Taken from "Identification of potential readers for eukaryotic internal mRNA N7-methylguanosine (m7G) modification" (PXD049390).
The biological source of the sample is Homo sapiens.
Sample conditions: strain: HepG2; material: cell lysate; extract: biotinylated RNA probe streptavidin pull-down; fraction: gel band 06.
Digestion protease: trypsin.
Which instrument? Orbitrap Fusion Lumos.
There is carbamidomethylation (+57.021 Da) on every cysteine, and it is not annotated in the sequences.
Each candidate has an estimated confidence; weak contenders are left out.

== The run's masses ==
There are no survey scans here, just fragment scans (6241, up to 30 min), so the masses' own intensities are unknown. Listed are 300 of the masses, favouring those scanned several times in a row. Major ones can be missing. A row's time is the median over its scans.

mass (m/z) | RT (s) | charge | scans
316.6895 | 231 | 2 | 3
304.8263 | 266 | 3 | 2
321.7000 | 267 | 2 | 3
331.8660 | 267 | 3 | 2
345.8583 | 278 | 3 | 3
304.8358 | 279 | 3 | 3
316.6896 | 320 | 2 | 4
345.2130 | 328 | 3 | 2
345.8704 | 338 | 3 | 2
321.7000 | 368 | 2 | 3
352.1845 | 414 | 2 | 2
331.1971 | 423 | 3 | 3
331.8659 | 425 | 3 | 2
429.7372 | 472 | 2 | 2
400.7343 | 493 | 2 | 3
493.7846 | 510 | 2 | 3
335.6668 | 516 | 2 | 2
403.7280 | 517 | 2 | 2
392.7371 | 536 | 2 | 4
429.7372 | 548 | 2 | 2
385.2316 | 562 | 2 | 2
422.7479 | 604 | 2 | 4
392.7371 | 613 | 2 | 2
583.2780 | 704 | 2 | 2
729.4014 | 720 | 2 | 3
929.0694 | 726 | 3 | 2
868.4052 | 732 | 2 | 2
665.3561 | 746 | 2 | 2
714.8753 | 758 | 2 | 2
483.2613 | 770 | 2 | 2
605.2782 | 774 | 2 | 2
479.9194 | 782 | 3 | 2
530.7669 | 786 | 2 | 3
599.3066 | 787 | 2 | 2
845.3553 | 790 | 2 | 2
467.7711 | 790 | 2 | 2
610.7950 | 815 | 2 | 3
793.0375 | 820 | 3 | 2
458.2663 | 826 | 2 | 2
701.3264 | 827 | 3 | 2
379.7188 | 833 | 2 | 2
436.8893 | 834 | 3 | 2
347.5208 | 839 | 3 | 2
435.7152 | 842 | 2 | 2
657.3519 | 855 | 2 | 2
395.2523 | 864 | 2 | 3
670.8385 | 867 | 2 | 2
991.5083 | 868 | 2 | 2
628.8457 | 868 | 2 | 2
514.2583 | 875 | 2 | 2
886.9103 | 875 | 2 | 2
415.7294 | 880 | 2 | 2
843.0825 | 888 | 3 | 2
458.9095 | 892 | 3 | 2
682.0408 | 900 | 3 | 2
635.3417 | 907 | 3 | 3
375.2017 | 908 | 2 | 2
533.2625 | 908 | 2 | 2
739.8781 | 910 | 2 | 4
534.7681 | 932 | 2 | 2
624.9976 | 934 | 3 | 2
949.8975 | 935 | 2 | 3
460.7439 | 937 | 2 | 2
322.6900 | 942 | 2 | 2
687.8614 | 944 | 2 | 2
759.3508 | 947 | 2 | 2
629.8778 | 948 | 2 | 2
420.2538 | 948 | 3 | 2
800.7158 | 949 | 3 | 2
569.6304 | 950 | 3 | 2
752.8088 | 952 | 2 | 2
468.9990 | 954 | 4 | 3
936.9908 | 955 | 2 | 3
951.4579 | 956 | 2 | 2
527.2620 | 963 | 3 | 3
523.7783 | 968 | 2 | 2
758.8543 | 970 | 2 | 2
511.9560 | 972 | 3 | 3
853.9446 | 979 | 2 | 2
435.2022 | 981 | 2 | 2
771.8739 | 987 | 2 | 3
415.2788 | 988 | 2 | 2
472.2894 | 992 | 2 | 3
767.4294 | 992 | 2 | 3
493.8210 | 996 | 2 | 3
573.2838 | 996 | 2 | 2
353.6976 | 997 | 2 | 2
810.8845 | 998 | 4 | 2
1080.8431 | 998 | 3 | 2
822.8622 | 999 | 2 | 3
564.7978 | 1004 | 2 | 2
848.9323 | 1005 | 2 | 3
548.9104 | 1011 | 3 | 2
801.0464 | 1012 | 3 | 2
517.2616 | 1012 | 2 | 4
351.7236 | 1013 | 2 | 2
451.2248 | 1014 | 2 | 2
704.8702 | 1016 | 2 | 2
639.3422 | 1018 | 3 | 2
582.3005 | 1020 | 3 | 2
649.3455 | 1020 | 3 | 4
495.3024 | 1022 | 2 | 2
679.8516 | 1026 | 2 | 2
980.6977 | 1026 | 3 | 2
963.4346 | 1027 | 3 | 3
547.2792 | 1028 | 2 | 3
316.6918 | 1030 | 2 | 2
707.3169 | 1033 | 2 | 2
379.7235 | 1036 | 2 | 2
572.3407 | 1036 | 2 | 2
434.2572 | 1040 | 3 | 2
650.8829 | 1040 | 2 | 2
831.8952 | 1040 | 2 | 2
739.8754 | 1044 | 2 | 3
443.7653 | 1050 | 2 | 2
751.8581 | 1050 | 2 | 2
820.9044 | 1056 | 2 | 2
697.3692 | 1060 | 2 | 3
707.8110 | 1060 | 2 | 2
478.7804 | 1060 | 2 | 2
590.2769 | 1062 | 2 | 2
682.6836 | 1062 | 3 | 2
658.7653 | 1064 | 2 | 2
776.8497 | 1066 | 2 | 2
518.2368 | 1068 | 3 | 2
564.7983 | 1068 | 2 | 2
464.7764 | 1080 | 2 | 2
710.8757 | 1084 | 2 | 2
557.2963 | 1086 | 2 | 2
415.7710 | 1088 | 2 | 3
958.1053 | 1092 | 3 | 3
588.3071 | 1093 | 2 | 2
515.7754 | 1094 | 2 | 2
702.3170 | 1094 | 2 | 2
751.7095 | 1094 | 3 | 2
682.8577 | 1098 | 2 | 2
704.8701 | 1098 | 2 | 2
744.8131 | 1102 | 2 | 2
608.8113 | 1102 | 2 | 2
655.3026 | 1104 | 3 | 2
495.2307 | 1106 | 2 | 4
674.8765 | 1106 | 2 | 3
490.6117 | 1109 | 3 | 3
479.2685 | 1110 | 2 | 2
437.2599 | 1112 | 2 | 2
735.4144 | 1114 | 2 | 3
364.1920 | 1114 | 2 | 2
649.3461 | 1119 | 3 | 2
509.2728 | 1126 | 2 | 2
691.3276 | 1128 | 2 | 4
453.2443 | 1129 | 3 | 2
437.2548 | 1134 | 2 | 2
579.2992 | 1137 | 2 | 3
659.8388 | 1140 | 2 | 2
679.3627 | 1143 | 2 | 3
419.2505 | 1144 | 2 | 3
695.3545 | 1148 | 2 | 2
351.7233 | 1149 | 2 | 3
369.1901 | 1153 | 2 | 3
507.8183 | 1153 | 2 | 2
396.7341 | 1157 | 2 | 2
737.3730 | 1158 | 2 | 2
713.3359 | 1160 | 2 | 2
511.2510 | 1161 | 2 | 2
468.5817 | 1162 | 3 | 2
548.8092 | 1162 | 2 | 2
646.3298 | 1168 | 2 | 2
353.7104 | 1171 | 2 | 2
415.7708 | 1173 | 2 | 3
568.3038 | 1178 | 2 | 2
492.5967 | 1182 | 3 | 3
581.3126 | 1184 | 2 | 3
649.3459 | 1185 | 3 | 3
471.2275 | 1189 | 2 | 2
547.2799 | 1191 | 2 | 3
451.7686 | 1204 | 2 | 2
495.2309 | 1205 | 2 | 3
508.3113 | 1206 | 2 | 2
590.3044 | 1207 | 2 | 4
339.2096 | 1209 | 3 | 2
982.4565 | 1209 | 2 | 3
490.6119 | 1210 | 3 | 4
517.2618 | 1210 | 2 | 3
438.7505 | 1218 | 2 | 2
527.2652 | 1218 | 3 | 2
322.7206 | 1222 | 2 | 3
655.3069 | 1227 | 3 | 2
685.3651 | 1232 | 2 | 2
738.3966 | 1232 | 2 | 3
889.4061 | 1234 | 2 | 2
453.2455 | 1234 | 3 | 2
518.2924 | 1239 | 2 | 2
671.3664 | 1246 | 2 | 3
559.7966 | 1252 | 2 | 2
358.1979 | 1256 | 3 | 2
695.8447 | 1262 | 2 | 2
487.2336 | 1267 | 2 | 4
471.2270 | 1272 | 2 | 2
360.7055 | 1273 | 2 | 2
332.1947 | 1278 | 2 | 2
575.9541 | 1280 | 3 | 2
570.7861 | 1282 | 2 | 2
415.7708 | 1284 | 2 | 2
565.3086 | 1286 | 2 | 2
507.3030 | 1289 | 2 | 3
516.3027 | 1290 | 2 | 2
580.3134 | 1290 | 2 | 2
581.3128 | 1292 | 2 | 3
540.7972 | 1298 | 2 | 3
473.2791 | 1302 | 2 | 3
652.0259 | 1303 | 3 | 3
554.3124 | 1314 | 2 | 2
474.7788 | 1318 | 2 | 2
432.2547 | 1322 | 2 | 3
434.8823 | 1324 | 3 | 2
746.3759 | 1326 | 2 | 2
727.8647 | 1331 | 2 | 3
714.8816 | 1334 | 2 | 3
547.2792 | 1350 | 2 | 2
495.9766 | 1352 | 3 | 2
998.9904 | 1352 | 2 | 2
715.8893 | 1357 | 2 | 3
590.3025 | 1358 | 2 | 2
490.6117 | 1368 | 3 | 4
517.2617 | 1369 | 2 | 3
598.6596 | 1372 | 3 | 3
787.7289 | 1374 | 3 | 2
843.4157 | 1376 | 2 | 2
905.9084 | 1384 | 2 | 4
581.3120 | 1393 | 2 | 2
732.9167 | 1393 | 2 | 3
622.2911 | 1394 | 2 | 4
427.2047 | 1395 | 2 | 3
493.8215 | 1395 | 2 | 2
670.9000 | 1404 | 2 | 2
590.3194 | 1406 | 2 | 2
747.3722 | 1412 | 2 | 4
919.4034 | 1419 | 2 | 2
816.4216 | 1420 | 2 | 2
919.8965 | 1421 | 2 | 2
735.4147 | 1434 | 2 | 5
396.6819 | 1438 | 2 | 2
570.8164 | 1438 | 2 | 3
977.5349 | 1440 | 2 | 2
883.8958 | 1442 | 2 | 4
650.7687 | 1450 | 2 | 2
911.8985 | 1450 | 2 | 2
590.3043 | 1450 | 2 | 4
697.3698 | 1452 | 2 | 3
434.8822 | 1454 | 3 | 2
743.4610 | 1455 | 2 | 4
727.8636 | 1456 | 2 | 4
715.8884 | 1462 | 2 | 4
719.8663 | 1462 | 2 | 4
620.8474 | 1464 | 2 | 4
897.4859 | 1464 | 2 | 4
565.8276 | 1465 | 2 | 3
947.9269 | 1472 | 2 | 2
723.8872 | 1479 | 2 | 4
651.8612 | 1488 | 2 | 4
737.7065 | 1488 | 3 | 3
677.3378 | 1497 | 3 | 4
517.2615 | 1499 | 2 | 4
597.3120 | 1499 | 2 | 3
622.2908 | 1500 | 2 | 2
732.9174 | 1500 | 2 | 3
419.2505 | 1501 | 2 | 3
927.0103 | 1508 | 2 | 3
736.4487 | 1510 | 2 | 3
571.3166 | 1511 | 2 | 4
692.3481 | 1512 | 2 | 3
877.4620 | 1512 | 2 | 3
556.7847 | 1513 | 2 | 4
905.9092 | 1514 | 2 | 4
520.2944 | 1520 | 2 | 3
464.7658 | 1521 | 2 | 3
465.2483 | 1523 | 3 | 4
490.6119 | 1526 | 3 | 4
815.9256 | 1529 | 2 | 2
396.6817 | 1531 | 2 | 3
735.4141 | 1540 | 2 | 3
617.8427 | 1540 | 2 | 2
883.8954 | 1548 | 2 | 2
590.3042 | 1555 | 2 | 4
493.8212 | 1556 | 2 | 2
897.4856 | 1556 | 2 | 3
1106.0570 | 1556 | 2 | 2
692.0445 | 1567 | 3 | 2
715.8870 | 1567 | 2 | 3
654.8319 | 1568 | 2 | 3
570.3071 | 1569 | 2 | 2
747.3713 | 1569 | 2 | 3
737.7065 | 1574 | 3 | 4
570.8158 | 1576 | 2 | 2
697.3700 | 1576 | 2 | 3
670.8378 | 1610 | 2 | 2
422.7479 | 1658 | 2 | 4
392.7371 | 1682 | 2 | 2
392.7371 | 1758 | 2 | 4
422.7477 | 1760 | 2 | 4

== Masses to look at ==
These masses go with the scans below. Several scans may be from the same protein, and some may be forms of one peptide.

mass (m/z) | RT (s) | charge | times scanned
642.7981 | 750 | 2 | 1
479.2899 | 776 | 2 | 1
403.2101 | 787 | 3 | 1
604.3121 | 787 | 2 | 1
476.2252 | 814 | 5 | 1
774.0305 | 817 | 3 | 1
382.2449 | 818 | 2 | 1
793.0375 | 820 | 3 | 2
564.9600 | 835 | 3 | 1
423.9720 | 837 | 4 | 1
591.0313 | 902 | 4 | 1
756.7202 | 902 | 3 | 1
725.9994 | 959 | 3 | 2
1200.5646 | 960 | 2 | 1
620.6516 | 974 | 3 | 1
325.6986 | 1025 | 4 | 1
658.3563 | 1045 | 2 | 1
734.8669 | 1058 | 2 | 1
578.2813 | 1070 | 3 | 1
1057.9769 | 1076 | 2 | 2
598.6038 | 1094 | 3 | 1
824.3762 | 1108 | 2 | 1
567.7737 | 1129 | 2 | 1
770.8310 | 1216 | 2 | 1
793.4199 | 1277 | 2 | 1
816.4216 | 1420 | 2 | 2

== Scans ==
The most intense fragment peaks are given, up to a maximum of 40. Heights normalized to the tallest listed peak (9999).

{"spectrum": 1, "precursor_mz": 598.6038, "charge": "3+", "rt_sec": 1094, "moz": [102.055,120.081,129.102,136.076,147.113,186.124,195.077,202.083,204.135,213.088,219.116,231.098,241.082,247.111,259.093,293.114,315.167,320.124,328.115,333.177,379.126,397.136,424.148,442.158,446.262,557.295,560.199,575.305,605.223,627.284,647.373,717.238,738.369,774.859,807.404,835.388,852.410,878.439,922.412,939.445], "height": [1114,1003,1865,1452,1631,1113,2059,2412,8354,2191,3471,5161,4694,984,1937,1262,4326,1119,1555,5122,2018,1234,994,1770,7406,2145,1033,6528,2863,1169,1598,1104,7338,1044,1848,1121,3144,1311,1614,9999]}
Possible identities:
1) M[Oxidation]VFFTCNACGESVKK [90%]
From: Cell growth-regulating nucleolar protein (LYAR, Q9NX58)
Marked peaks:
y1: 147.113
y6: 647.373
y7: 807.404
y8: 878.439
y11^2+: 627.284
b2: 247.111
y1-H2O: 129.102
a2: 219.116
Imm-E: 102.055
Imm-F: 120.081

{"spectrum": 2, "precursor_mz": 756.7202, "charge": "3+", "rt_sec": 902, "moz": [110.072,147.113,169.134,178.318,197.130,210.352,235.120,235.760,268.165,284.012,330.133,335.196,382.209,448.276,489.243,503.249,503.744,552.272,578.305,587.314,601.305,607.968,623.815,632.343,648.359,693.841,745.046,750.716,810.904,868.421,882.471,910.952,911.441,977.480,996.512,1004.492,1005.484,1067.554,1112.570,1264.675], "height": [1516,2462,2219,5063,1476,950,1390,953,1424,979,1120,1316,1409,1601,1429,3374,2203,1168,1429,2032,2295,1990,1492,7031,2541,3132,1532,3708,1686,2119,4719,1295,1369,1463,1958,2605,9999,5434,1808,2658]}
Possible identities:
1) EQ[Deamidated]DQRPLHPVANPHAEISTK [45%]
2) EQDQ[Deamidated]RPLHPVANPHAEISTK [40%]
Positional isomers that this scan does not fully resolve.
From: Cell growth-regulating nucleolar protein (LYAR, Q9NX58)
Marked peaks for the first candidate:
y1: 147.113
y3: 335.196
y4: 448.276
y6: 648.359
y8: 882.471
y9: 996.512
y10: 1067.554
y12^2+: 632.343
b7: 868.421
b8: 1005.484
b8^2+: 503.249
b10^2+: 601.305
b12^2+: 693.841
b14^2+: 810.904
b16^2+: 910.952
y12-NH3^2+: 623.815
a8: 977.480
prec-H2O^3+: 750.716
int. PV-CO: 169.134
int. PV: 197.130
int. HP: 235.120
int. PVAN: 382.209
Imm-H: 110.072

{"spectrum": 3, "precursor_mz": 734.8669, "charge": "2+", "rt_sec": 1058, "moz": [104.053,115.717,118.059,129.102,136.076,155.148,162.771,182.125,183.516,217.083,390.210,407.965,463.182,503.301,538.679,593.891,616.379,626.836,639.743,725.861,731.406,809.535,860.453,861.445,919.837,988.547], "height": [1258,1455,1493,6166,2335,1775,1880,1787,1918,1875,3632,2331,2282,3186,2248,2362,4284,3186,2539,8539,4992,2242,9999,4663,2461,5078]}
Possible identities:
1) EEWRHLDLSQR [90%]
From: Zinc finger protein 585B (ZNF585B, Q52M93)
Marked peaks:
y3: 390.210
y4: 503.301
y6: 731.406
prec-H2O^2+: 725.861

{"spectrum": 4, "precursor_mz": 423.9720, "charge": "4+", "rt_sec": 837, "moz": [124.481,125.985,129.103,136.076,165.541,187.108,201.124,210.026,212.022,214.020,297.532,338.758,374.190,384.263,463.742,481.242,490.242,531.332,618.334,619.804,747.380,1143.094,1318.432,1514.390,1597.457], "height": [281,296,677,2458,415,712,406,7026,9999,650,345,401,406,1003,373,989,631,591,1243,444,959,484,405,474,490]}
Possible identities:
1) KALAAGGYDVEKNNSR [90%]
From: Histone H1.5 (H1-5, P16401)
Marked peaks:
y4: 490.242
y5: 618.334
y6: 747.380
y6^2+: 374.190
y8^2+: 481.242
y11^2+: 619.804
b4: 384.263
Imm-Y: 136.076

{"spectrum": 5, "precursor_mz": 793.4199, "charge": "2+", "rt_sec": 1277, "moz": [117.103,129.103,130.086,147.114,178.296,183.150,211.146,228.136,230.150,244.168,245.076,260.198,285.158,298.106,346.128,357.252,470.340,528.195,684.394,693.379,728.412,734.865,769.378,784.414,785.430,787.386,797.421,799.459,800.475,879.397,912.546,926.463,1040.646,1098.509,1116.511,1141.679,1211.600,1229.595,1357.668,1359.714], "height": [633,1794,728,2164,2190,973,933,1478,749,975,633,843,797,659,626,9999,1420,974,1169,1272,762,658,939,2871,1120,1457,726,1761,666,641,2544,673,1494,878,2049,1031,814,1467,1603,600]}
Possible identities:
1) EADETKLAEEIPLK [99%]
From: Insulin-like growth factor 2 mRNA-binding protein 2 (IGF2BP2, Q9Y6M1)
Marked peaks:
y1: 147.114
y2: 260.198
y3: 357.252
y4: 470.340
y7: 799.459
y8: 912.546
y9: 1040.646
y10: 1141.679
y12^2+: 693.379
b7: 787.386
b10: 1116.511
b11: 1229.595
y1-H2O: 129.103
y1-NH3: 130.086
b3-H2O: 298.106
b5-H2O: 528.195
b7-H2O: 769.378
b10-H2O: 1098.509
prec-H2O^2+: 784.414
int. IP-CO: 183.150
int. IP: 211.146
int. TK: 230.150
int. DE: 245.076
int. DET: 346.128

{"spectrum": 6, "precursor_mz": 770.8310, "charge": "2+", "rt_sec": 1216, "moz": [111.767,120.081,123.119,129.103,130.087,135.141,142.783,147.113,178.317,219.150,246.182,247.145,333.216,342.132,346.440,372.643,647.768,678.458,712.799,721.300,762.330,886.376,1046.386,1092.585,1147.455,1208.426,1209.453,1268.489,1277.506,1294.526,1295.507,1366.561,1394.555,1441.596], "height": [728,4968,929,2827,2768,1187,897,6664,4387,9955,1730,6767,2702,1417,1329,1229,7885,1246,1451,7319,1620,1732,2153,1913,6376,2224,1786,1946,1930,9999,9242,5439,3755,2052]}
Possible identities:
1) VFFTCNACGESVK and a sodium ion in place of a proton (+21.982 Da), position not fixed by the fragments [90%]
From: Cell growth-regulating nucleolar protein (LYAR, Q9NX58)
Marked peaks:
y1: 147.113
y2: 246.182
y3: 333.216
y8: 886.376
y10: 1147.455
y11: 1294.526
y11^2+: 647.768
y12: 1441.596
y12^2+: 721.300
b2: 247.145
b12: 1394.555
y1-H2O: 129.103
y1-NH3: 130.087
y11-NH3: 1277.506
a2: 219.150
a12: 1366.561
prec-NH3^2+: 762.330
Imm-F: 120.081

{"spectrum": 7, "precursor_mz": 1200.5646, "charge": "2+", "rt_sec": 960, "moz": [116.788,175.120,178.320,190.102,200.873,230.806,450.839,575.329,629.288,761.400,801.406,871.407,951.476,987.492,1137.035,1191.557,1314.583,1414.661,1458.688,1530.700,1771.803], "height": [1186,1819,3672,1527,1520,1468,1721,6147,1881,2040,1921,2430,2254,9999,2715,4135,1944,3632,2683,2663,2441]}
Possible identities:
1) KGQEADLEAGGEEVPEAN[Deamidated]GSAGKR [90%]
From: Cell growth-regulating nucleolar protein (LYAR, Q9NX58)
Marked peaks:
y1: 175.120
y6: 575.329
y8: 761.400
y10: 987.492
y15: 1458.688
b6: 629.288
b8: 871.407
b13: 1314.583
prec-H2O^2+: 1191.557

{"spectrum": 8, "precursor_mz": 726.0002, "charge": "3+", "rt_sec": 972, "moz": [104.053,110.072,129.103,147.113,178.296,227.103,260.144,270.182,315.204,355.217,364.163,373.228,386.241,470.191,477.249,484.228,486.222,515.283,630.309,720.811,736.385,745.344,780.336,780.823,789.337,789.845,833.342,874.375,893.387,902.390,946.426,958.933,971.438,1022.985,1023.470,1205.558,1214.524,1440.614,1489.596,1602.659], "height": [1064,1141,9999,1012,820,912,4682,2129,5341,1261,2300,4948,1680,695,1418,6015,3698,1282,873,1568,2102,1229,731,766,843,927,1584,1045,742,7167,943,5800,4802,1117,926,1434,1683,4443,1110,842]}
Possible identities:
1) MKLPEHPEGGEPEDDEAPAK [99%]
From: Cell growth-regulating nucleolar protein (LYAR, Q9NX58)
Marked peaks:
y1: 147.113
y3: 315.204
y4: 386.241
y5: 515.283
y6: 630.309
y7: 745.344
y8: 874.375
y9: 971.438
y9^2+: 486.222
y12: 1214.524
y14: 1440.614
y14^2+: 720.811
y15^2+: 789.337
y17^2+: 902.390
y18^2+: 958.933
y19^2+: 1022.985
b2: 260.144
b3: 373.228
b6: 736.385
b11: 1205.558
y1-H2O: 129.103
y7-H2O^2+: 364.163
y15-H2O^2+: 780.336
y15-NH3^2+: 780.823
y17-H2O^2+: 893.387
b3-H2O: 355.217
int. PE: 227.103
int. PEGGE: 470.191
int. LPEH: 477.249
Imm-M: 104.053
Imm-H: 110.072
y15^2+ 13C: 789.845

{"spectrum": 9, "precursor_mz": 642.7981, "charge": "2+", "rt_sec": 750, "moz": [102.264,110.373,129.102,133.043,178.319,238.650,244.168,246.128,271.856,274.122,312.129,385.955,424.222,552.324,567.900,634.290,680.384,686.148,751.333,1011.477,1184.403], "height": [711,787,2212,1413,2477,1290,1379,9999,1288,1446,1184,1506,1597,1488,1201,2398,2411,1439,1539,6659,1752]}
Possible identities:
1) CISEDQKYGGK [90%]
From: Cell growth-regulating nucleolar protein (LYAR, Q9NX58)
Marked peaks:
y4: 424.222
y5: 552.324
y6: 680.384
y9: 1011.477
b2: 274.122
y1-H2O: 129.102
a1: 133.043
a2: 246.128
prec-NH3^2+: 634.290

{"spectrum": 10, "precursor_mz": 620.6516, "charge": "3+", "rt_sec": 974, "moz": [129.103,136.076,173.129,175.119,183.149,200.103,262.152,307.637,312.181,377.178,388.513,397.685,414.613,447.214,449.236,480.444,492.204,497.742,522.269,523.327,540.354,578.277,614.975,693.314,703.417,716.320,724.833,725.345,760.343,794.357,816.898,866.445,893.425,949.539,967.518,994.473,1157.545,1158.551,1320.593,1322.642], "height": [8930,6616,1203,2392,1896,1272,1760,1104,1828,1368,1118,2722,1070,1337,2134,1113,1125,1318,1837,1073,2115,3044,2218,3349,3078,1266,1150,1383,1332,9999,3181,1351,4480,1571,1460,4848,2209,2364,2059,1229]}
Possible identities:
1) KVLAQYYTVTDEHHR [99%]
From: Cell growth-regulating nucleolar protein (LYAR, Q9NX58)
Marked peaks:
y1: 175.119
y2: 312.181
y3: 449.236
y4: 578.277
y5: 693.314
y6: 794.357
y6^2+: 397.685
y7: 893.425
y7^2+: 447.214
y8: 994.473
y8^2+: 497.742
y9: 1157.545
y10: 1320.593
y11^2+: 724.833
y12^2+: 760.343
y13^2+: 816.898
b5: 540.354
b6: 703.417
b8: 967.518
y11-NH3^2+: 716.320
b5-NH3: 523.327
prec-NH3^3+: 614.975
int. AQ: 200.103
Imm-Y: 136.076
y9 13C: 1158.551

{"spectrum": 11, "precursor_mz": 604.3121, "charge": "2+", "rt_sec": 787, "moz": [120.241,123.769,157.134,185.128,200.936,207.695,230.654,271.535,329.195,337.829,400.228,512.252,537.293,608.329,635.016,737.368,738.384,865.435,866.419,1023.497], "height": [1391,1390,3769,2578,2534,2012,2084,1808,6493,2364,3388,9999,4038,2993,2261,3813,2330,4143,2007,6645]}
Possible identities:
1) AISAQEAHAPGR [99%]
From: Carbohydrate sulfotransferase 13 (CHST13, Q8NET6)
Marked peaks:
y3: 329.195
y4: 400.228
y5: 537.293
y6: 608.329
y7: 737.368
y8: 865.435
y10: 1023.497
y10^2+: 512.252
b2: 185.128
a2: 157.134

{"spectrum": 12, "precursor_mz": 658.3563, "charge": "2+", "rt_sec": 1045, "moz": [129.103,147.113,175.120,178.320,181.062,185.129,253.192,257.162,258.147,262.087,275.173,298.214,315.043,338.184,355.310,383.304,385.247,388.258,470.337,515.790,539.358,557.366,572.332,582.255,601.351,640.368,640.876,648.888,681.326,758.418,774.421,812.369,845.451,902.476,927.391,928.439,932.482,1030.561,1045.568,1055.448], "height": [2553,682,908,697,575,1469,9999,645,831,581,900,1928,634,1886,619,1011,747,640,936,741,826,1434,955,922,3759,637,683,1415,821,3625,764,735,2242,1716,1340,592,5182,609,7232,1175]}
Possible identities:
1) GDIKQQ[Deamidated]AWIQK [80%]
2) GDIKQ[Deamidated]QAWIQK [5%]
Positional isomers that this scan does not fully resolve.
From: Cell growth-regulating nucleolar protein (LYAR, Q9NX58)
Marked peaks for the first candidate:
y1: 147.113
y2: 275.173
y3: 388.258
y6: 774.421
y7: 902.476
y8: 1030.561
y8^2+: 515.790
y9^2+: 572.332
y1-H2O: 129.103
y2-H2O: 257.162
a3: 258.147

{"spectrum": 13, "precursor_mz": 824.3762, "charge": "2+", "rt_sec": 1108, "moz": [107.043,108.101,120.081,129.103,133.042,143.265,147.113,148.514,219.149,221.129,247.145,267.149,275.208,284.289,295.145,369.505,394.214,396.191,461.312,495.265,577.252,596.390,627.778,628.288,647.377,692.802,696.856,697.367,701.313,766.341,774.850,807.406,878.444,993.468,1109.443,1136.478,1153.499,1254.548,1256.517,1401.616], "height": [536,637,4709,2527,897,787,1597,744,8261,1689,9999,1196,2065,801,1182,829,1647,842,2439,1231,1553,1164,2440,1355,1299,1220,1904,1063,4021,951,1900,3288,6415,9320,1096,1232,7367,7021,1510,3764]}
Against scan 6, this peptide measures about 107.09 Da heavier. Recurring here: scan 6's b2 and y1. Moved by the same mass, divided by the ion's charge: scan 6's y8 to 993.468 (y9 here), y10 to 1254.548 (y11 here), y11 to 1401.616 (y12 here), y11^2+ to 701.313 (y12^2+ here), y12^2+ to 774.850 (y13^2+ here).
Possible identities:
1) VFFTCN[Deamidated]ACGESVKK [99%]
From: Cell growth-regulating nucleolar protein (LYAR, Q9NX58)
Marked peaks:
y1: 147.113
y2: 275.208
y4: 461.312
y6: 647.377
y7: 807.406
y8: 878.444
y9: 993.468
y10: 1153.499
y10^2+: 577.252
y11: 1254.548
y11^2+: 627.778
y12: 1401.616
y12^2+: 701.313
y13^2+: 774.850
b2: 247.145
b3: 394.214
b4: 495.265
y1-H2O: 129.103
y10-NH3: 1136.478
y12-NH3^2+: 692.802
y13-NH3^2+: 766.341
a2: 219.149
int. FF-CO: 267.149
int. FF: 295.145
int. FFT: 396.191
Imm-F: 120.081
Imm-C(cam): 133.042

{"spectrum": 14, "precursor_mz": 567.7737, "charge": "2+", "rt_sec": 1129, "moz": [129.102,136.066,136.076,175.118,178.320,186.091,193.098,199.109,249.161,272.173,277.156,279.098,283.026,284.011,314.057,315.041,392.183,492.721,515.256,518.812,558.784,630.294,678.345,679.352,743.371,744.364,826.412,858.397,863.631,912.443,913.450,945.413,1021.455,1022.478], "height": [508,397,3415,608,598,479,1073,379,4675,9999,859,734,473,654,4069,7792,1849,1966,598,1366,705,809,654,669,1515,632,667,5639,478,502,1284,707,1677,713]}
Possible identities:
1) LYDLDQDPR [99%]
From: Carbohydrate sulfotransferase 13 (CHST13, Q8NET6)
Marked peaks:
y1: 175.118
y2: 272.173
y4: 515.256
y5: 630.294
y6: 743.371
y7: 858.397
y8: 1021.455
b2: 277.156
b3: 392.183
a2: 249.161
int. YD: 279.098
Imm-Y: 136.076

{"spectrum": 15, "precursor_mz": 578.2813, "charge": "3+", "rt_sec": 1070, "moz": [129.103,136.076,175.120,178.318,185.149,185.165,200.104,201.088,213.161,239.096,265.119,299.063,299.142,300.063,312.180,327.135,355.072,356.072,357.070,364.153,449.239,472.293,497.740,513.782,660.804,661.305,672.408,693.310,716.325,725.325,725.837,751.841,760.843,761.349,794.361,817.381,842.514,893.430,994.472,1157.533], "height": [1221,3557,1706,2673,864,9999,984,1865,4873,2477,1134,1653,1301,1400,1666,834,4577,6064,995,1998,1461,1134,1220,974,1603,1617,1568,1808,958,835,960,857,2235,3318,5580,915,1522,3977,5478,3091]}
Relative to scan 10, the neutral mass is about 127.11 Da lighter. Shared peaks include that scan's y2, y3, y5, y6, y7, y8, y8^2+ and y9.
Possible identities:
1) VLAQ[Deamidated]YYTVTDEHHR [98%]
From: Cell growth-regulating nucleolar protein (LYAR, Q9NX58)
Marked peaks:
y1: 175.120
y2: 312.180
y3: 449.239
y5: 693.310
y6: 794.361
y7: 893.430
y8: 994.472
y8^2+: 497.740
y9: 1157.533
y10^2+: 660.804
y11^2+: 725.325
y12^2+: 760.843
y13^2+: 817.381
b2: 213.161
y11-H2O^2+: 716.325
y12-H2O^2+: 751.841
a2: 185.165
int. AQ[Deamidated]: 201.088
int. YT: 265.119
int. YY-CO: 299.142
int. YY: 327.135
int. AQ[Deamidated]Y: 364.153
Imm-Y: 136.076
y10^2+ 13C: 661.305
y12^2+ 13C: 761.349

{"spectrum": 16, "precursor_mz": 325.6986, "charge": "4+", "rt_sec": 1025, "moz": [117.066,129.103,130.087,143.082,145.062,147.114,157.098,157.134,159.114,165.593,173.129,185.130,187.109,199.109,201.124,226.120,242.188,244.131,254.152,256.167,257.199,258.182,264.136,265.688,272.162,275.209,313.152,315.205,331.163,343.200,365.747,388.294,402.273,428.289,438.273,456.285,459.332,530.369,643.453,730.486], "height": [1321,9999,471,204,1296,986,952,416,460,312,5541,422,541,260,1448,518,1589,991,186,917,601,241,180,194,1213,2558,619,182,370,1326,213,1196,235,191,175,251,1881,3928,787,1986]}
Possible identities:
1) ERNGLSLAALKK [99%]
From: Histone H1.5 (H1-5, P16401)
Marked peaks:
y1: 147.114
y2: 275.209
y3: 388.294
y4: 459.332
y5: 530.369
y5^2+: 265.688
y6: 643.453
y7: 730.486
y7^2+: 365.747
y1-H2O: 129.103
y1-NH3: 130.087
y2-H2O: 257.199
y2-NH3: 258.182
int. SLA-H2O: 254.152
int. LAA: 256.167
int. SLA: 272.162
int. SLAA: 343.200

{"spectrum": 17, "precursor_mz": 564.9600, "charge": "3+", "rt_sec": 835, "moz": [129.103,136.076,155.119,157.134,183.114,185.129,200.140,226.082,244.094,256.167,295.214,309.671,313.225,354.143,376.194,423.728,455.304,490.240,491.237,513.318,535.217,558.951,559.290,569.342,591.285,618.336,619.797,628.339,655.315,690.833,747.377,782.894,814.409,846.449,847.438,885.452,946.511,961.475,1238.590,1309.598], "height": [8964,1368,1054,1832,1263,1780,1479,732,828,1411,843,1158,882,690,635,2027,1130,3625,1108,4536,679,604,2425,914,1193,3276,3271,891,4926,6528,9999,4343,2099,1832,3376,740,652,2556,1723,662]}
The same neutral mass as scan 4, at another charge and at about the same time. Shared peaks include scan 4's y4, y5, y6 and y11^2+.
Possible identities:
1) KALAAGGYDVEKNNSR [99%]
From: Histone H1.5 (H1-5, P16401)
Marked peaks:
y3: 376.194
y4: 490.240
y5: 618.336
y5^2+: 309.671
y6: 747.377
y7: 846.449
y7^2+: 423.728
y8: 961.475
y10^2+: 591.285
y11: 1238.590
y11^2+: 619.797
y12^2+: 655.315
y13^2+: 690.833
y15^2+: 782.894
b2: 200.140
b3: 313.225
b5: 455.304
b7: 569.342
b9: 847.438
b10: 946.511
b2-NH3: 183.114
b3-H2O: 295.214
prec-NH3^3+: 559.290
int. AL-CO: 157.134
int. AL: 185.129
int. ALA: 256.167
Imm-Y: 136.076

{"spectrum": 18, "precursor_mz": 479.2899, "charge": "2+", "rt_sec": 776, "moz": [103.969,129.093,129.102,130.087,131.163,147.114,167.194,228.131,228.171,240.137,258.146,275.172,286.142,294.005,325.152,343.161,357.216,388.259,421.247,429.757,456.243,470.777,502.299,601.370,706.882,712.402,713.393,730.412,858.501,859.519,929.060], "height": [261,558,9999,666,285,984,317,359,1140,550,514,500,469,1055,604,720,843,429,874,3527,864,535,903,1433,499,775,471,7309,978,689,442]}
Possible identities:
1) VKEVNLQK [99%]
From: U3 small nucleolar RNA-associated protein NOL7 (NOL7, Q9UMY1)
Marked peaks:
y1: 147.114
y2: 275.172
y3: 388.259
y4: 502.299
y5: 601.370
y6: 730.412
y7: 858.501
y7^2+: 429.757
b2: 228.171
b3: 357.216
y1-H2O: 129.102
y1-NH3: 130.087
y2-NH3: 258.146
y6-H2O: 712.402
y6-NH3: 713.393
y7-NH3^2+: 421.247
prec-NH3^2+: 470.777
int. EVN-H2O: 325.152
int. EVN: 343.161

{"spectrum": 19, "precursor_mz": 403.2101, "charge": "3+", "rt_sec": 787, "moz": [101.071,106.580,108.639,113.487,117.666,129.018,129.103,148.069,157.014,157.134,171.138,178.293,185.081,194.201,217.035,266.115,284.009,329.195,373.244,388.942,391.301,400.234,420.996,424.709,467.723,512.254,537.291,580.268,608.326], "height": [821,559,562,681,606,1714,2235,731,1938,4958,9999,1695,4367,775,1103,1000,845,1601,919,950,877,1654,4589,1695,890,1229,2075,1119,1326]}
Same neutral mass as scan 11, in a different charge state and at about the same time. The peaks in common include scan 11's y3, y4, y5, y6 and y10^2+.
Possible identities:
1) AISAQEAHAPGR [90%]
From: Carbohydrate sulfotransferase 13 (CHST13, Q8NET6)
Marked peaks:
y3: 329.195
y4: 400.234
y5: 537.291
y6: 608.326
y10^2+: 512.254
y8-NH3^2+: 424.709
a2: 157.134
Imm-Q: 101.071

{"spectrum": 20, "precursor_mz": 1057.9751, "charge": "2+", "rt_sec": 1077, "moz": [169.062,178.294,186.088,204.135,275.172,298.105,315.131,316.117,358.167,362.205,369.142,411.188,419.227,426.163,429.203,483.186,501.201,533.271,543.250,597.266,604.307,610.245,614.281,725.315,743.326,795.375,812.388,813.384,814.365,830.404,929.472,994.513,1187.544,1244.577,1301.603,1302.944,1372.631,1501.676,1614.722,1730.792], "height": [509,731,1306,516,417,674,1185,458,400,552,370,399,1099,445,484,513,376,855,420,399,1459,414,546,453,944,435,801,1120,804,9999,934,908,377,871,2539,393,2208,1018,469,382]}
Possible identities:
1) GQEADLEAGGEEVPEANGSAGK [99%]
From: Cell growth-regulating nucleolar protein (LYAR, Q9NX58)
Marked peaks:
y2: 204.135
y3: 275.172
y4: 362.205
y5: 419.227
y6: 533.271
y7: 604.307
y9: 830.404
y10: 929.472
y13: 1244.577
y14: 1301.603
y15: 1372.631
y16: 1501.676
b2: 186.088
b3: 315.131
b5: 501.201
b6: 614.281
b7: 743.326
b8: 814.365
y9-H2O: 812.388
y9-NH3: 813.384
b2-NH3: 169.062
b3-NH3: 298.105
b4-NH3: 369.142
b5-H2O: 483.186
b7-H2O: 725.315
int. EAD: 316.117
int. EADL: 429.203

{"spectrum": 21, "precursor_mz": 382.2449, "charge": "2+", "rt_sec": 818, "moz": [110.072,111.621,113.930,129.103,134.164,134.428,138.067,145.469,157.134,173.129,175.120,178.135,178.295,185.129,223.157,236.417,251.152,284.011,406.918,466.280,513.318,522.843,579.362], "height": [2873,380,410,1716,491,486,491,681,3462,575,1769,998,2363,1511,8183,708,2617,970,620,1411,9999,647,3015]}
Possible identities: no reliable match

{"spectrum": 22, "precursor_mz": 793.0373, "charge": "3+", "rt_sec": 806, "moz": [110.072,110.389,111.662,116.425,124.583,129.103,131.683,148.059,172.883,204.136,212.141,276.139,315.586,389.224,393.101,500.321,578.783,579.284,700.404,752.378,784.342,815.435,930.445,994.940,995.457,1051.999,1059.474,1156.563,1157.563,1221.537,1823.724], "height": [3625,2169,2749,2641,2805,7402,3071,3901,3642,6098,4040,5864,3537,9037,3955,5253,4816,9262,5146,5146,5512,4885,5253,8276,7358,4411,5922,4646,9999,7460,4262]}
Possible identities:
1) M[Oxidation]KLPEHPEGGEPEDDEAPAKGK [90%]
From: Cell growth-regulating nucleolar protein (LYAR, Q9NX58)
Marked peaks:
y2: 204.136
y5: 500.321
y7: 700.404
y8: 815.435
y9: 930.445
y11: 1156.563
y11^2+: 578.783
y19^2+: 994.940
b2: 276.139
b3: 389.224
b6: 752.378
b11: 1221.537
y1-H2O: 129.103
b2-CH4SO: 212.141
b11-CH4SO: 1157.563
Imm-H: 110.072

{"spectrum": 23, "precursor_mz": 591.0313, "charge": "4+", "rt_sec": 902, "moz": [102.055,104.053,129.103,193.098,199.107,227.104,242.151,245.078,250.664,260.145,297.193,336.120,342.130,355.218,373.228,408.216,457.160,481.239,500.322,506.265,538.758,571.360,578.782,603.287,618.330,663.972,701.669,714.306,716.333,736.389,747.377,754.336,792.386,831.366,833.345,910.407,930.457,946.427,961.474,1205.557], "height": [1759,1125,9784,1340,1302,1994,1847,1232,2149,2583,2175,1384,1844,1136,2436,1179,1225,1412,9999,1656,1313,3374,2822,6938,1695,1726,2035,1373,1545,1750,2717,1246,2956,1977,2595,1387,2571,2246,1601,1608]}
Relative to scan 22, this peptide measures about 15.99 Da lighter. Recurring here: that scan's y5, y9 and y11^2+. Shifted by that mass: scan 22's b2 to 260.145, b3 to 373.228, b6 to 736.389, b11 to 1205.557.
Possible identities:
1) MKLPEHPEGGEPEDDEAPAKGK [99%]
From: Cell growth-regulating nucleolar protein (LYAR, Q9NX58)
Marked peaks:
y5: 500.322
y5^2+: 250.664
y6: 571.360
y8^2+: 408.216
y9: 930.457
y11^2+: 578.782
y18^2+: 946.427
b2: 260.145
b3: 373.228
b6: 736.389
b10^2+: 538.758
b11: 1205.557
b11^2+: 603.287
b13^2+: 716.333
b15^2+: 831.366
y1-H2O: 129.103
y5-NH3^2+: 242.151
b3-H2O: 355.218
int. PE-CO: 199.107
int. PE: 227.104
int. ED: 245.078
int. PAK: 297.193
int. PED: 342.130
int. PEDD: 457.160
Imm-E: 102.055
Imm-M: 104.053

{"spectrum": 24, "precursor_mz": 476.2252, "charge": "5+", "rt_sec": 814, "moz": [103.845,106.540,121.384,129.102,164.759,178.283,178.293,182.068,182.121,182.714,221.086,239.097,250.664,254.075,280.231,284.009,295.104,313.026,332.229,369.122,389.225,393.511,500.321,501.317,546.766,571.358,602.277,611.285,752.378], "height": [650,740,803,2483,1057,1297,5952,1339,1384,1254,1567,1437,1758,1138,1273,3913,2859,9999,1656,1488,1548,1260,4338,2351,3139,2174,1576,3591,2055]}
Same neutral mass as scan 22, in a different charge state and at about the same time. The peaks in common include that scan's b3, b6 and y5.
Possible identities:
1) M[Oxidation]KLPEHPEGGEPEDDEAPAKGK [90%]
From: Cell growth-regulating nucleolar protein (LYAR, Q9NX58)
Marked peaks:
y3: 332.229
y5: 500.321
y5^2+: 250.664
y6: 571.358
b3: 389.225
b6: 752.378
b10^2+: 546.766
b11^2+: 611.285
y1-H2O: 129.102
b11-H2O^2+: 602.277

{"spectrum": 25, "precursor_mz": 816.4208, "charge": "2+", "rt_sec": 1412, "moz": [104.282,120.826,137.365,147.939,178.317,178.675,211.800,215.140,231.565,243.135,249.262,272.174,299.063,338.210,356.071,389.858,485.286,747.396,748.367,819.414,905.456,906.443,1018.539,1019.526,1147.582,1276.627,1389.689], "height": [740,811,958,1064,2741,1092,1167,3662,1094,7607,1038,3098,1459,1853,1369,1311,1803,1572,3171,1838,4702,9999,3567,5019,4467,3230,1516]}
Possible identities:
1) ELLEQISAFDN[Deamidated]VPR [25%]
2) ELLEQ[Deamidated]ISAFDNVPR [20%]
Positional isomers that this scan does not fully resolve.
From: Cell growth-regulating nucleolar protein (LYAR, Q9NX58), if the peptide is right
Marked peaks for the first candidate:
y2: 272.174
y6: 748.367
y7: 819.414
y8: 906.443
y9: 1019.526
y10: 1147.582
y11: 1276.627
b2: 243.135
b3-H2O: 338.210
a2: 215.140

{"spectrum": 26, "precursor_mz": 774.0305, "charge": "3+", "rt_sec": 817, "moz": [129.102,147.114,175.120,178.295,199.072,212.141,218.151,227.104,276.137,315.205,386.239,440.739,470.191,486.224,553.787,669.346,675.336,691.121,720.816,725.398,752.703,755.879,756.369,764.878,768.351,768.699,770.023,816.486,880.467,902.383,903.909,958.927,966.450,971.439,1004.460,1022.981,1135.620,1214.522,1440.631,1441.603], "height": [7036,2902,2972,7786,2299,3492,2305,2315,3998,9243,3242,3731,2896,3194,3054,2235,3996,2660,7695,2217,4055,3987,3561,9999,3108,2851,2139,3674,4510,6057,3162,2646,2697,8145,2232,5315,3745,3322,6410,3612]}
Compared with scan 8, this peptide measures about 144.09 Da heavier. Recurring here: scan 8's y9, y9^2+, y12, y14, y14^2+, y17^2+, y18^2+ and y19^2+. Moved by the same mass: scan 8's b6 to 880.467 (b7 here).
Possible identities:
1) KM[Oxidation]KLPEHPEGGEPEDDEAPAK [99%]
From: Cell growth-regulating nucleolar protein (LYAR, Q9NX58)
Marked peaks:
y1: 147.114
y2: 218.151
y3: 315.205
y4: 386.239
y9: 971.439
y9^2+: 486.224
y12: 1214.522
y14: 1440.631
y14^2+: 720.816
y17^2+: 902.383
y18^2+: 958.927
y19^2+: 1022.981
b2: 276.137
b7: 880.467
b7^2+: 440.739
b9^2+: 553.787
b12^2+: 675.336
y1-H2O: 129.102
b2-CH4SO: 212.141
b6-H2O: 725.398
prec-CH4SO^3+: 752.703
prec-NH3^3+: 768.351
int. PE: 227.104
int. PEGGE: 470.191

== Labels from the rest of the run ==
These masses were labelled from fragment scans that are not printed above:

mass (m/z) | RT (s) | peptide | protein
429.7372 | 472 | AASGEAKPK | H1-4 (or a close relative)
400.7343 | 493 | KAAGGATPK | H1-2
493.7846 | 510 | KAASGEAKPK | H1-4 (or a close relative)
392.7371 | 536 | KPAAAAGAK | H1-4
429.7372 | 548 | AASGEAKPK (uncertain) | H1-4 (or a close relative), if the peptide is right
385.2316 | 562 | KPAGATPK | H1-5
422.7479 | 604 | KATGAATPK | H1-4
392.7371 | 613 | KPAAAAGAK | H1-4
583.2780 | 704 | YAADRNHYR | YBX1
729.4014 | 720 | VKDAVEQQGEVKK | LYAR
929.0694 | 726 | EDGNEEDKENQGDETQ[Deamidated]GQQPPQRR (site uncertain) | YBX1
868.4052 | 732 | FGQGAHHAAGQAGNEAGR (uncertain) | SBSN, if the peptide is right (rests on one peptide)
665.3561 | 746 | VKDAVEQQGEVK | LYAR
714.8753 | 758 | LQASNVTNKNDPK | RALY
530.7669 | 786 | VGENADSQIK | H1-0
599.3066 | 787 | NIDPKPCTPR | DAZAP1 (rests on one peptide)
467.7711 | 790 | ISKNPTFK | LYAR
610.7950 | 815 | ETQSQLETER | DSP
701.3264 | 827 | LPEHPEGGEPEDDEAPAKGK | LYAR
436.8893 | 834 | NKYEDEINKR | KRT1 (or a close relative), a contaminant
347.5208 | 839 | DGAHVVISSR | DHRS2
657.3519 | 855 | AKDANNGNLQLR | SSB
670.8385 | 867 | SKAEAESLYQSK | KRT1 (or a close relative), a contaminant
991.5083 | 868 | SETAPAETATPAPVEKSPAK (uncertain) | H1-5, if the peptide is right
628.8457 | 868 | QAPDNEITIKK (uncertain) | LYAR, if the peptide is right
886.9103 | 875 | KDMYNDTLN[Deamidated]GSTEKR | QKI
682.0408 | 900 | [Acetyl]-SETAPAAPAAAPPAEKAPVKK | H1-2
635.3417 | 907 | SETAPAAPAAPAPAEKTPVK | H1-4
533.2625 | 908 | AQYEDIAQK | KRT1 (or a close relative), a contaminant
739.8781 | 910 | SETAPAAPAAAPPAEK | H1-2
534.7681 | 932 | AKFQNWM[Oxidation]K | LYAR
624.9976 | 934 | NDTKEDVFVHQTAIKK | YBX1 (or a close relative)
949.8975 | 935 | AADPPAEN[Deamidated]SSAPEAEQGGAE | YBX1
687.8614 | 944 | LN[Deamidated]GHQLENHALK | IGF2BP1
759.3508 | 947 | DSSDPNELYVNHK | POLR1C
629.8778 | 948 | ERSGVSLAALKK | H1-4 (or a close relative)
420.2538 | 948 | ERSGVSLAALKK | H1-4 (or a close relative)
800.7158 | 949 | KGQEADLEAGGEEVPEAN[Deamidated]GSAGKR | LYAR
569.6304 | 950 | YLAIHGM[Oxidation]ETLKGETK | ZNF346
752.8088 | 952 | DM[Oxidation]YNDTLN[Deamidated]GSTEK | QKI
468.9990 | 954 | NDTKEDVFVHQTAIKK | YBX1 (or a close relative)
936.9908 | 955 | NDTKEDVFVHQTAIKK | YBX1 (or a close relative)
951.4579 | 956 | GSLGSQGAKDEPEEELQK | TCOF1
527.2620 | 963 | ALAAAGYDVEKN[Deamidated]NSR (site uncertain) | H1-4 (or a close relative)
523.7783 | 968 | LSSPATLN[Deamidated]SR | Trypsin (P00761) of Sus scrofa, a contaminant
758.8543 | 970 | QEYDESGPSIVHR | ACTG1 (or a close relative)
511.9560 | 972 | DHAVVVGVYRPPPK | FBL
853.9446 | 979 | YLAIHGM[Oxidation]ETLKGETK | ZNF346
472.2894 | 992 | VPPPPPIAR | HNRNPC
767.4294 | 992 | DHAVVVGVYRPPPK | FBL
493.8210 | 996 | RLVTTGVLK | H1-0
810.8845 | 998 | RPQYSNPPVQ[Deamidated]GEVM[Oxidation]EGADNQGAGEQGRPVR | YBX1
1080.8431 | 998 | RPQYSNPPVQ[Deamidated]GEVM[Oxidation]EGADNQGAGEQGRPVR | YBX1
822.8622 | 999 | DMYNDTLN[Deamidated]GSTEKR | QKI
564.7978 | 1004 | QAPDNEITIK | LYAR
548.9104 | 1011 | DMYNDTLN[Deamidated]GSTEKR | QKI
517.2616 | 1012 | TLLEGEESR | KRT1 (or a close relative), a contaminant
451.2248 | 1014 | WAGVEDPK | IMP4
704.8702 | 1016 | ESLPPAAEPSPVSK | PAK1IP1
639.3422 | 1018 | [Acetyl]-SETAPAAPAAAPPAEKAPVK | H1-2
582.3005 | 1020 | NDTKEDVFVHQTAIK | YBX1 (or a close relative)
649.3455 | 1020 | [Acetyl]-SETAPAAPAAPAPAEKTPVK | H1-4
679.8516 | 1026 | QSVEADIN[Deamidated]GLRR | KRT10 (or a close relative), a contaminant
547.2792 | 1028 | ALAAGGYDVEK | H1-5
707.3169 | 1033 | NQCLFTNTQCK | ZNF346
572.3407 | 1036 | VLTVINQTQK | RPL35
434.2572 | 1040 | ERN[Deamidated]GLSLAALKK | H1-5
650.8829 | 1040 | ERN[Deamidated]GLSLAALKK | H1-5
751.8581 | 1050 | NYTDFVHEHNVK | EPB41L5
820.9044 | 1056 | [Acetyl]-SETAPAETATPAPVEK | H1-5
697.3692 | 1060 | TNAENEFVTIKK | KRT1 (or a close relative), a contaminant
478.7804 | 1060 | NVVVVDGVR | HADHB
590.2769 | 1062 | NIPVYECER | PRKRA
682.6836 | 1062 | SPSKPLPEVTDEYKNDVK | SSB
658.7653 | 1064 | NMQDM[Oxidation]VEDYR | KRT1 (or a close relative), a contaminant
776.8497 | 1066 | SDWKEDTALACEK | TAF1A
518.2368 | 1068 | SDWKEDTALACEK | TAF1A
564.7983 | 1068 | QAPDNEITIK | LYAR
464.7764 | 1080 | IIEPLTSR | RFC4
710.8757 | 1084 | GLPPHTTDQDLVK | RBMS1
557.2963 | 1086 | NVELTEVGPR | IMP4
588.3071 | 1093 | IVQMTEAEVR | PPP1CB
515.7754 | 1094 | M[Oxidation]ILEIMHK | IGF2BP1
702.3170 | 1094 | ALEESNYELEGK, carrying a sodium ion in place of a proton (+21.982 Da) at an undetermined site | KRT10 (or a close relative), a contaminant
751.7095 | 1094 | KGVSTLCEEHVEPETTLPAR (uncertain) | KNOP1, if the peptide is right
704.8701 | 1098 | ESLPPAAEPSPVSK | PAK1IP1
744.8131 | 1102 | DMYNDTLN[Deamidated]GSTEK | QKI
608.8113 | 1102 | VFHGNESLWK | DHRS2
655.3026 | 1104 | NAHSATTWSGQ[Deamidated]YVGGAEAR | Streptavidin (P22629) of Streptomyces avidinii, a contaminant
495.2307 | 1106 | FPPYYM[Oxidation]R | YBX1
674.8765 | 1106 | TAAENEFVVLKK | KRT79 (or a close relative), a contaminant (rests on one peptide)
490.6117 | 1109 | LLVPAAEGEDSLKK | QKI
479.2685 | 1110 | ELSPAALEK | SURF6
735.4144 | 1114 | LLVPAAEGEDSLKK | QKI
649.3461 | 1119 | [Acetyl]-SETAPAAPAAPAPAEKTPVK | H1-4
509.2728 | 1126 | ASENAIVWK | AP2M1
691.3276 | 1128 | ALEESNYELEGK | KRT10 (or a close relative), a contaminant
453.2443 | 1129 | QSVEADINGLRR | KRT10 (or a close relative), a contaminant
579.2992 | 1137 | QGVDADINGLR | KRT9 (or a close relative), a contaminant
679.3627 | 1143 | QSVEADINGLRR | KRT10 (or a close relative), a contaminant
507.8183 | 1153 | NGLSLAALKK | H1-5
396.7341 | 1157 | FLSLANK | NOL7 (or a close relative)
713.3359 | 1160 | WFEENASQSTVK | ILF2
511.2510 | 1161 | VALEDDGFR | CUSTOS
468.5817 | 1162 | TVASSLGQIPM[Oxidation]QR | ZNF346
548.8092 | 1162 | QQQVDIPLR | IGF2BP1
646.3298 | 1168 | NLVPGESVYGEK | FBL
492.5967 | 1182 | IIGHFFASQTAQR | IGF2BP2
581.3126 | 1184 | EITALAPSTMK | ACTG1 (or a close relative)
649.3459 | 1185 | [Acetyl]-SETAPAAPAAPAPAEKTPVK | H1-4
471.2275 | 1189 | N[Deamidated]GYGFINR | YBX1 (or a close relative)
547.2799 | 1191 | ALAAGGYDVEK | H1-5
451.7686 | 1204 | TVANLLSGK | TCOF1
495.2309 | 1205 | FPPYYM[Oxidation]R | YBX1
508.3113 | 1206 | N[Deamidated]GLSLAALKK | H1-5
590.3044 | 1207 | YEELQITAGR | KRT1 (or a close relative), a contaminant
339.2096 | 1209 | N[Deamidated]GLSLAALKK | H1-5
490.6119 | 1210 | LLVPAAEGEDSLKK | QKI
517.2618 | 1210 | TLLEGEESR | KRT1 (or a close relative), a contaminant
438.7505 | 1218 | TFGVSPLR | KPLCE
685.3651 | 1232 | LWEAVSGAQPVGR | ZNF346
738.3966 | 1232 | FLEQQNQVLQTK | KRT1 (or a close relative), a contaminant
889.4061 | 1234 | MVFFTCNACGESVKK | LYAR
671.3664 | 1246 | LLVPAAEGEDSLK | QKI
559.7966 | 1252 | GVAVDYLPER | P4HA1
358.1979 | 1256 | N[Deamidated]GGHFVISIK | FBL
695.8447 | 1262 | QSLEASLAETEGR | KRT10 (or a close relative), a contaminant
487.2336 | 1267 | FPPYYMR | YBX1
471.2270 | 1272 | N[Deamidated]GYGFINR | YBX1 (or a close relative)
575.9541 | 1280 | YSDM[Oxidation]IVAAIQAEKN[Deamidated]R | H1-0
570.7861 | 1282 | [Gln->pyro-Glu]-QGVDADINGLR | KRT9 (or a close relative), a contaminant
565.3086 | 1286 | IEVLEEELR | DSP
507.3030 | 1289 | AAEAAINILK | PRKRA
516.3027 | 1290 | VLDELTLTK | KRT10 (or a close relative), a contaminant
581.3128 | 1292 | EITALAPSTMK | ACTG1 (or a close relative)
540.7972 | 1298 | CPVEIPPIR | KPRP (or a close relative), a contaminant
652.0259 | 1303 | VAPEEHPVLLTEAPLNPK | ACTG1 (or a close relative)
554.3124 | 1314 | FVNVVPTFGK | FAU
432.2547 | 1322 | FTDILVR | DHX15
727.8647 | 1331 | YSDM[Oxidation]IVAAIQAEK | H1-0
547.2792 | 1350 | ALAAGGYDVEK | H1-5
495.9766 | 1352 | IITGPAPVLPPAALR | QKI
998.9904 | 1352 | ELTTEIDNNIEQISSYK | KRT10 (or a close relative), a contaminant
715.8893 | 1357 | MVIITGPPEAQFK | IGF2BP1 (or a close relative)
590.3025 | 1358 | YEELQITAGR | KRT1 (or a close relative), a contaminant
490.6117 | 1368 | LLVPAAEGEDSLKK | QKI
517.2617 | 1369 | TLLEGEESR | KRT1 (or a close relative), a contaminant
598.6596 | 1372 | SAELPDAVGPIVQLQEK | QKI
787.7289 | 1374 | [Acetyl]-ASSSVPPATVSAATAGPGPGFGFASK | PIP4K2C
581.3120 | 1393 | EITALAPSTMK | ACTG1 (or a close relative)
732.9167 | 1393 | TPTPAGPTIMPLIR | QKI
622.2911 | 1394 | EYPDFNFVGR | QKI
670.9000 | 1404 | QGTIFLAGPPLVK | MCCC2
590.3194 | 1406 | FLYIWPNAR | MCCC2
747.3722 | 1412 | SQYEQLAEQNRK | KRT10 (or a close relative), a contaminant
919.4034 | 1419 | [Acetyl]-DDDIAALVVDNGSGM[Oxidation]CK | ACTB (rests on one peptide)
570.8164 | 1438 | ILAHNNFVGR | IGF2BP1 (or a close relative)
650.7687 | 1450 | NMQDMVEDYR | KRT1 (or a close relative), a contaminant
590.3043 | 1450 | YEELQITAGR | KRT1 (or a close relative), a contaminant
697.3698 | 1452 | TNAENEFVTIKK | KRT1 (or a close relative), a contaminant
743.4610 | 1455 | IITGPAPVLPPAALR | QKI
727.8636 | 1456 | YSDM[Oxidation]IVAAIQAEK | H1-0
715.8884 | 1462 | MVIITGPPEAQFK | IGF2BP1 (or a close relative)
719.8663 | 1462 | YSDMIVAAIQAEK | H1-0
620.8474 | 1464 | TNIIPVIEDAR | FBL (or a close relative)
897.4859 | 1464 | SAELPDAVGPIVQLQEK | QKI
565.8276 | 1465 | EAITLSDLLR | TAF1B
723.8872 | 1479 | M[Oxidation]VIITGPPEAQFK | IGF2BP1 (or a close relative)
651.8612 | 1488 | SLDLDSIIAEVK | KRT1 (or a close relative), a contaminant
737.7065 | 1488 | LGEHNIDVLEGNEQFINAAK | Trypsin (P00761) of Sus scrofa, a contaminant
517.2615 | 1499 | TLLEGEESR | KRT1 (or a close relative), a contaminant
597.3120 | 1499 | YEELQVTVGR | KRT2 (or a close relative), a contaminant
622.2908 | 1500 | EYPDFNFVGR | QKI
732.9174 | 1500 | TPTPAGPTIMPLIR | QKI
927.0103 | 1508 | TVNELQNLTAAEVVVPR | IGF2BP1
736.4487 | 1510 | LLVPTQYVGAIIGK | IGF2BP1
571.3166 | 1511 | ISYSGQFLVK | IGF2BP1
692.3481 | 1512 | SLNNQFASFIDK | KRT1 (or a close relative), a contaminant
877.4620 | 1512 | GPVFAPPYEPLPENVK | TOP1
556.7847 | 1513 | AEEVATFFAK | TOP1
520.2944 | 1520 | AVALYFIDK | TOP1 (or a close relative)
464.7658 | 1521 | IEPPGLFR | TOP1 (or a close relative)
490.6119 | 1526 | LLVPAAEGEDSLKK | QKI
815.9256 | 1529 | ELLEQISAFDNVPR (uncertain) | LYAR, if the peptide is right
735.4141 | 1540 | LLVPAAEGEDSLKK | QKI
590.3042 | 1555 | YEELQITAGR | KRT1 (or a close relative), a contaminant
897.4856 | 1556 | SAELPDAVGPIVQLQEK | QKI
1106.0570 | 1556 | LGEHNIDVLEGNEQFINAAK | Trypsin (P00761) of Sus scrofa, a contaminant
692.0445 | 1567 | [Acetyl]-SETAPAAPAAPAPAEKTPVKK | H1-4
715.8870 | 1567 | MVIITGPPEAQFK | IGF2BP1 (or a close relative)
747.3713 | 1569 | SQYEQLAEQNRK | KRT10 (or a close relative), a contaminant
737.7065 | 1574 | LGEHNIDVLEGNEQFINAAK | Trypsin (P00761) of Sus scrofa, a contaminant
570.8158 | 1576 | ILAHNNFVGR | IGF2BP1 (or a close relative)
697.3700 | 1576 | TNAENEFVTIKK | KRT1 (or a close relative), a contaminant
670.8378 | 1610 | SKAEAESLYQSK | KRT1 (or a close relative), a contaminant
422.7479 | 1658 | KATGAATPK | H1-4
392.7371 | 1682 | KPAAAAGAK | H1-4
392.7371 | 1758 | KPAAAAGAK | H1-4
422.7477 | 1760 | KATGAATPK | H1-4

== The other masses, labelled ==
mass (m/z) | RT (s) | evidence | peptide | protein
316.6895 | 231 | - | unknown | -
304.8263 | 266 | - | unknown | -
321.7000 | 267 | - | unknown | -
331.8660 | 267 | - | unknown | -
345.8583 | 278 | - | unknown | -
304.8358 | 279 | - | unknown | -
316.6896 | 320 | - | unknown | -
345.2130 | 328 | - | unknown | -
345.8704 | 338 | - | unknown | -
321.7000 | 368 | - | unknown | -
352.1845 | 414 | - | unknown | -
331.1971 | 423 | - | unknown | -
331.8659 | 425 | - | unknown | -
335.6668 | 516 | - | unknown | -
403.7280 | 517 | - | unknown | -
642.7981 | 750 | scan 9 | CISEDQKYGGK | LYAR
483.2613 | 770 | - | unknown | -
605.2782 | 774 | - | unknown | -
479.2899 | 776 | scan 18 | VKEVNLQK | NOL7
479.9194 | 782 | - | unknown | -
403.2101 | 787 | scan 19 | AISAQEAHAPGR | CHST13
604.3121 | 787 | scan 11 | AISAQEAHAPGR | CHST13
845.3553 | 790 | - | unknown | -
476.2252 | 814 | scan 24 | M[Oxidation]KLPEHPEGGEPEDDEAPAKGK | LYAR
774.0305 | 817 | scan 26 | KM[Oxidation]KLPEHPEGGEPEDDEAPAK | LYAR
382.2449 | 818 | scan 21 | unknown | -
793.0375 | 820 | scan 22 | M[Oxidation]KLPEHPEGGEPEDDEAPAKGK | LYAR
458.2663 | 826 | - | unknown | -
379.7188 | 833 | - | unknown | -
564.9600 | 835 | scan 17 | KALAAGGYDVEKNNSR | H1-5
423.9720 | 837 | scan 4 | KALAAGGYDVEKNNSR | H1-5
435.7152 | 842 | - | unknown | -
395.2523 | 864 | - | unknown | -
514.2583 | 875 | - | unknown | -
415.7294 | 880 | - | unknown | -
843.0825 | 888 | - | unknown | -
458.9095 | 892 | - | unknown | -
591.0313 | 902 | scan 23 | MKLPEHPEGGEPEDDEAPAKGK | LYAR
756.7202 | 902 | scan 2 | EQ[Deamidated]DQRPLHPVANPHAEISTK (site uncertain) | LYAR
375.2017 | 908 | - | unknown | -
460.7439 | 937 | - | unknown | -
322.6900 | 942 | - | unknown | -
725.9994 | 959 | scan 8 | MKLPEHPEGGEPEDDEAPAK | LYAR
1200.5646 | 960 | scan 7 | KGQEADLEAGGEEVPEAN[Deamidated]GSAGKR | LYAR
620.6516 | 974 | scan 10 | KVLAQYYTVTDEHHR | LYAR
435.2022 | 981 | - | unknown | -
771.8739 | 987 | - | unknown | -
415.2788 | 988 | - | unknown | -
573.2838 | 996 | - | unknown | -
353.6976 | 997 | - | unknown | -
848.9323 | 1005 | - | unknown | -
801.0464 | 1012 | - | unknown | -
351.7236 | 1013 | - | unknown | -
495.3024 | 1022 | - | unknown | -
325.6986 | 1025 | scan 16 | ERNGLSLAALKK | H1-5
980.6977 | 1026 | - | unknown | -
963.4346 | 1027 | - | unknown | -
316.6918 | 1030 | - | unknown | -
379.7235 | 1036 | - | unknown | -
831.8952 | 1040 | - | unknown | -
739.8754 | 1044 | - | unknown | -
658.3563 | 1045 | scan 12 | GDIKQQ[Deamidated]AWIQK (site uncertain) | LYAR
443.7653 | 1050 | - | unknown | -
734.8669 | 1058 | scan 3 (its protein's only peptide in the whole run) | EEWRHLDLSQR | ZNF585B (rests on one peptide)
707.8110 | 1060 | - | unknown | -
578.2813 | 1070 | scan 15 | VLAQ[Deamidated]YYTVTDEHHR | LYAR
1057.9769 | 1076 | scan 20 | GQEADLEAGGEEVPEANGSAGK | LYAR
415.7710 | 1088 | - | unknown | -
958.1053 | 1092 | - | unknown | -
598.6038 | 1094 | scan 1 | M[Oxidation]VFFTCNACGESVKK | LYAR
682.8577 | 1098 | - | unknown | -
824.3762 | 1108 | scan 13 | VFFTCN[Deamidated]ACGESVKK | LYAR
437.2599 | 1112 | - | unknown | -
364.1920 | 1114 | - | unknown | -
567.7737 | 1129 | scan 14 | LYDLDQDPR | CHST13
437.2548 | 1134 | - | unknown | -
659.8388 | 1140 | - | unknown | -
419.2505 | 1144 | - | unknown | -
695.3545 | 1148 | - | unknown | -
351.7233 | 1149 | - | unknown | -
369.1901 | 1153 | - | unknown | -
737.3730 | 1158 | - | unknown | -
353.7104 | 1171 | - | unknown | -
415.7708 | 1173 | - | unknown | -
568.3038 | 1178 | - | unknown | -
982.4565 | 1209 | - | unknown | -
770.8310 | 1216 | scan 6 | VFFTCNACGESVK with a sodium ion in place of a proton (+21.982 Da) (unlocalised) | LYAR
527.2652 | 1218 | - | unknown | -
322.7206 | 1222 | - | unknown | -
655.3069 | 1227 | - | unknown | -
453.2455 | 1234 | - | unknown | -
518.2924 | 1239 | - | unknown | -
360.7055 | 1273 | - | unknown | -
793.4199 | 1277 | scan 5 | EADETKLAEEIPLK | IGF2BP2
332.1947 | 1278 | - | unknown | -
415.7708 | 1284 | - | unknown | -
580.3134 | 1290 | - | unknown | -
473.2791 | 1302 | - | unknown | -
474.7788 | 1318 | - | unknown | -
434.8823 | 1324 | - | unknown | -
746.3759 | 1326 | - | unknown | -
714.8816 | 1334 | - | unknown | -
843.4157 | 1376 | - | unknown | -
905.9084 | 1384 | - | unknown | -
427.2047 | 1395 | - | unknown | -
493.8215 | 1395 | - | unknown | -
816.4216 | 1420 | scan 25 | ELLEQISAFDN[Deamidated]VPR (only a guess) | LYAR, if the peptide is right
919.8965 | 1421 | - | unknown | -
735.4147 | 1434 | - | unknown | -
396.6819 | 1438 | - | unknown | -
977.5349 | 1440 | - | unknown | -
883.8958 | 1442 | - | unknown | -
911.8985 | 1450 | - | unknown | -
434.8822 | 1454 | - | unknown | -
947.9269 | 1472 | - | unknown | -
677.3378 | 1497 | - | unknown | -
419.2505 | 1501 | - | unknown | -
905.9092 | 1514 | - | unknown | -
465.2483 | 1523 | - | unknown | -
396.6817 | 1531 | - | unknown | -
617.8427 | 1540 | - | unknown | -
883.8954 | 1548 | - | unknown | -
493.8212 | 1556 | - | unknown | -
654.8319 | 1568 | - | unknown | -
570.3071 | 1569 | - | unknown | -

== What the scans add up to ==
- Scans 1, 2, 6, 7, 8, 9, 10, 12, 13, 15, 20, 22, 23, 24 and 26: 13 peptides of Cell growth-regulating nucleolar protein (LYAR, Q9NX58). These scans cover residues 1-15, 51-61, 70-80, 149-168, 225-248, 286-308 and 335-349 of its 379 residues. Scan 25 may belong here too.
- Scans 4, 16 and 17: 2 peptides of Histone H1.5 (H1-5, P16401). These scans cover residues 56-82 of its 226 residues.
- Scans 11, 14 and 19: 2 peptides of Carbohydrate sulfotransferase 13 (CHST13, Q8NET6). These scans cover residues 55-63 and 137-148 of its 341 residues.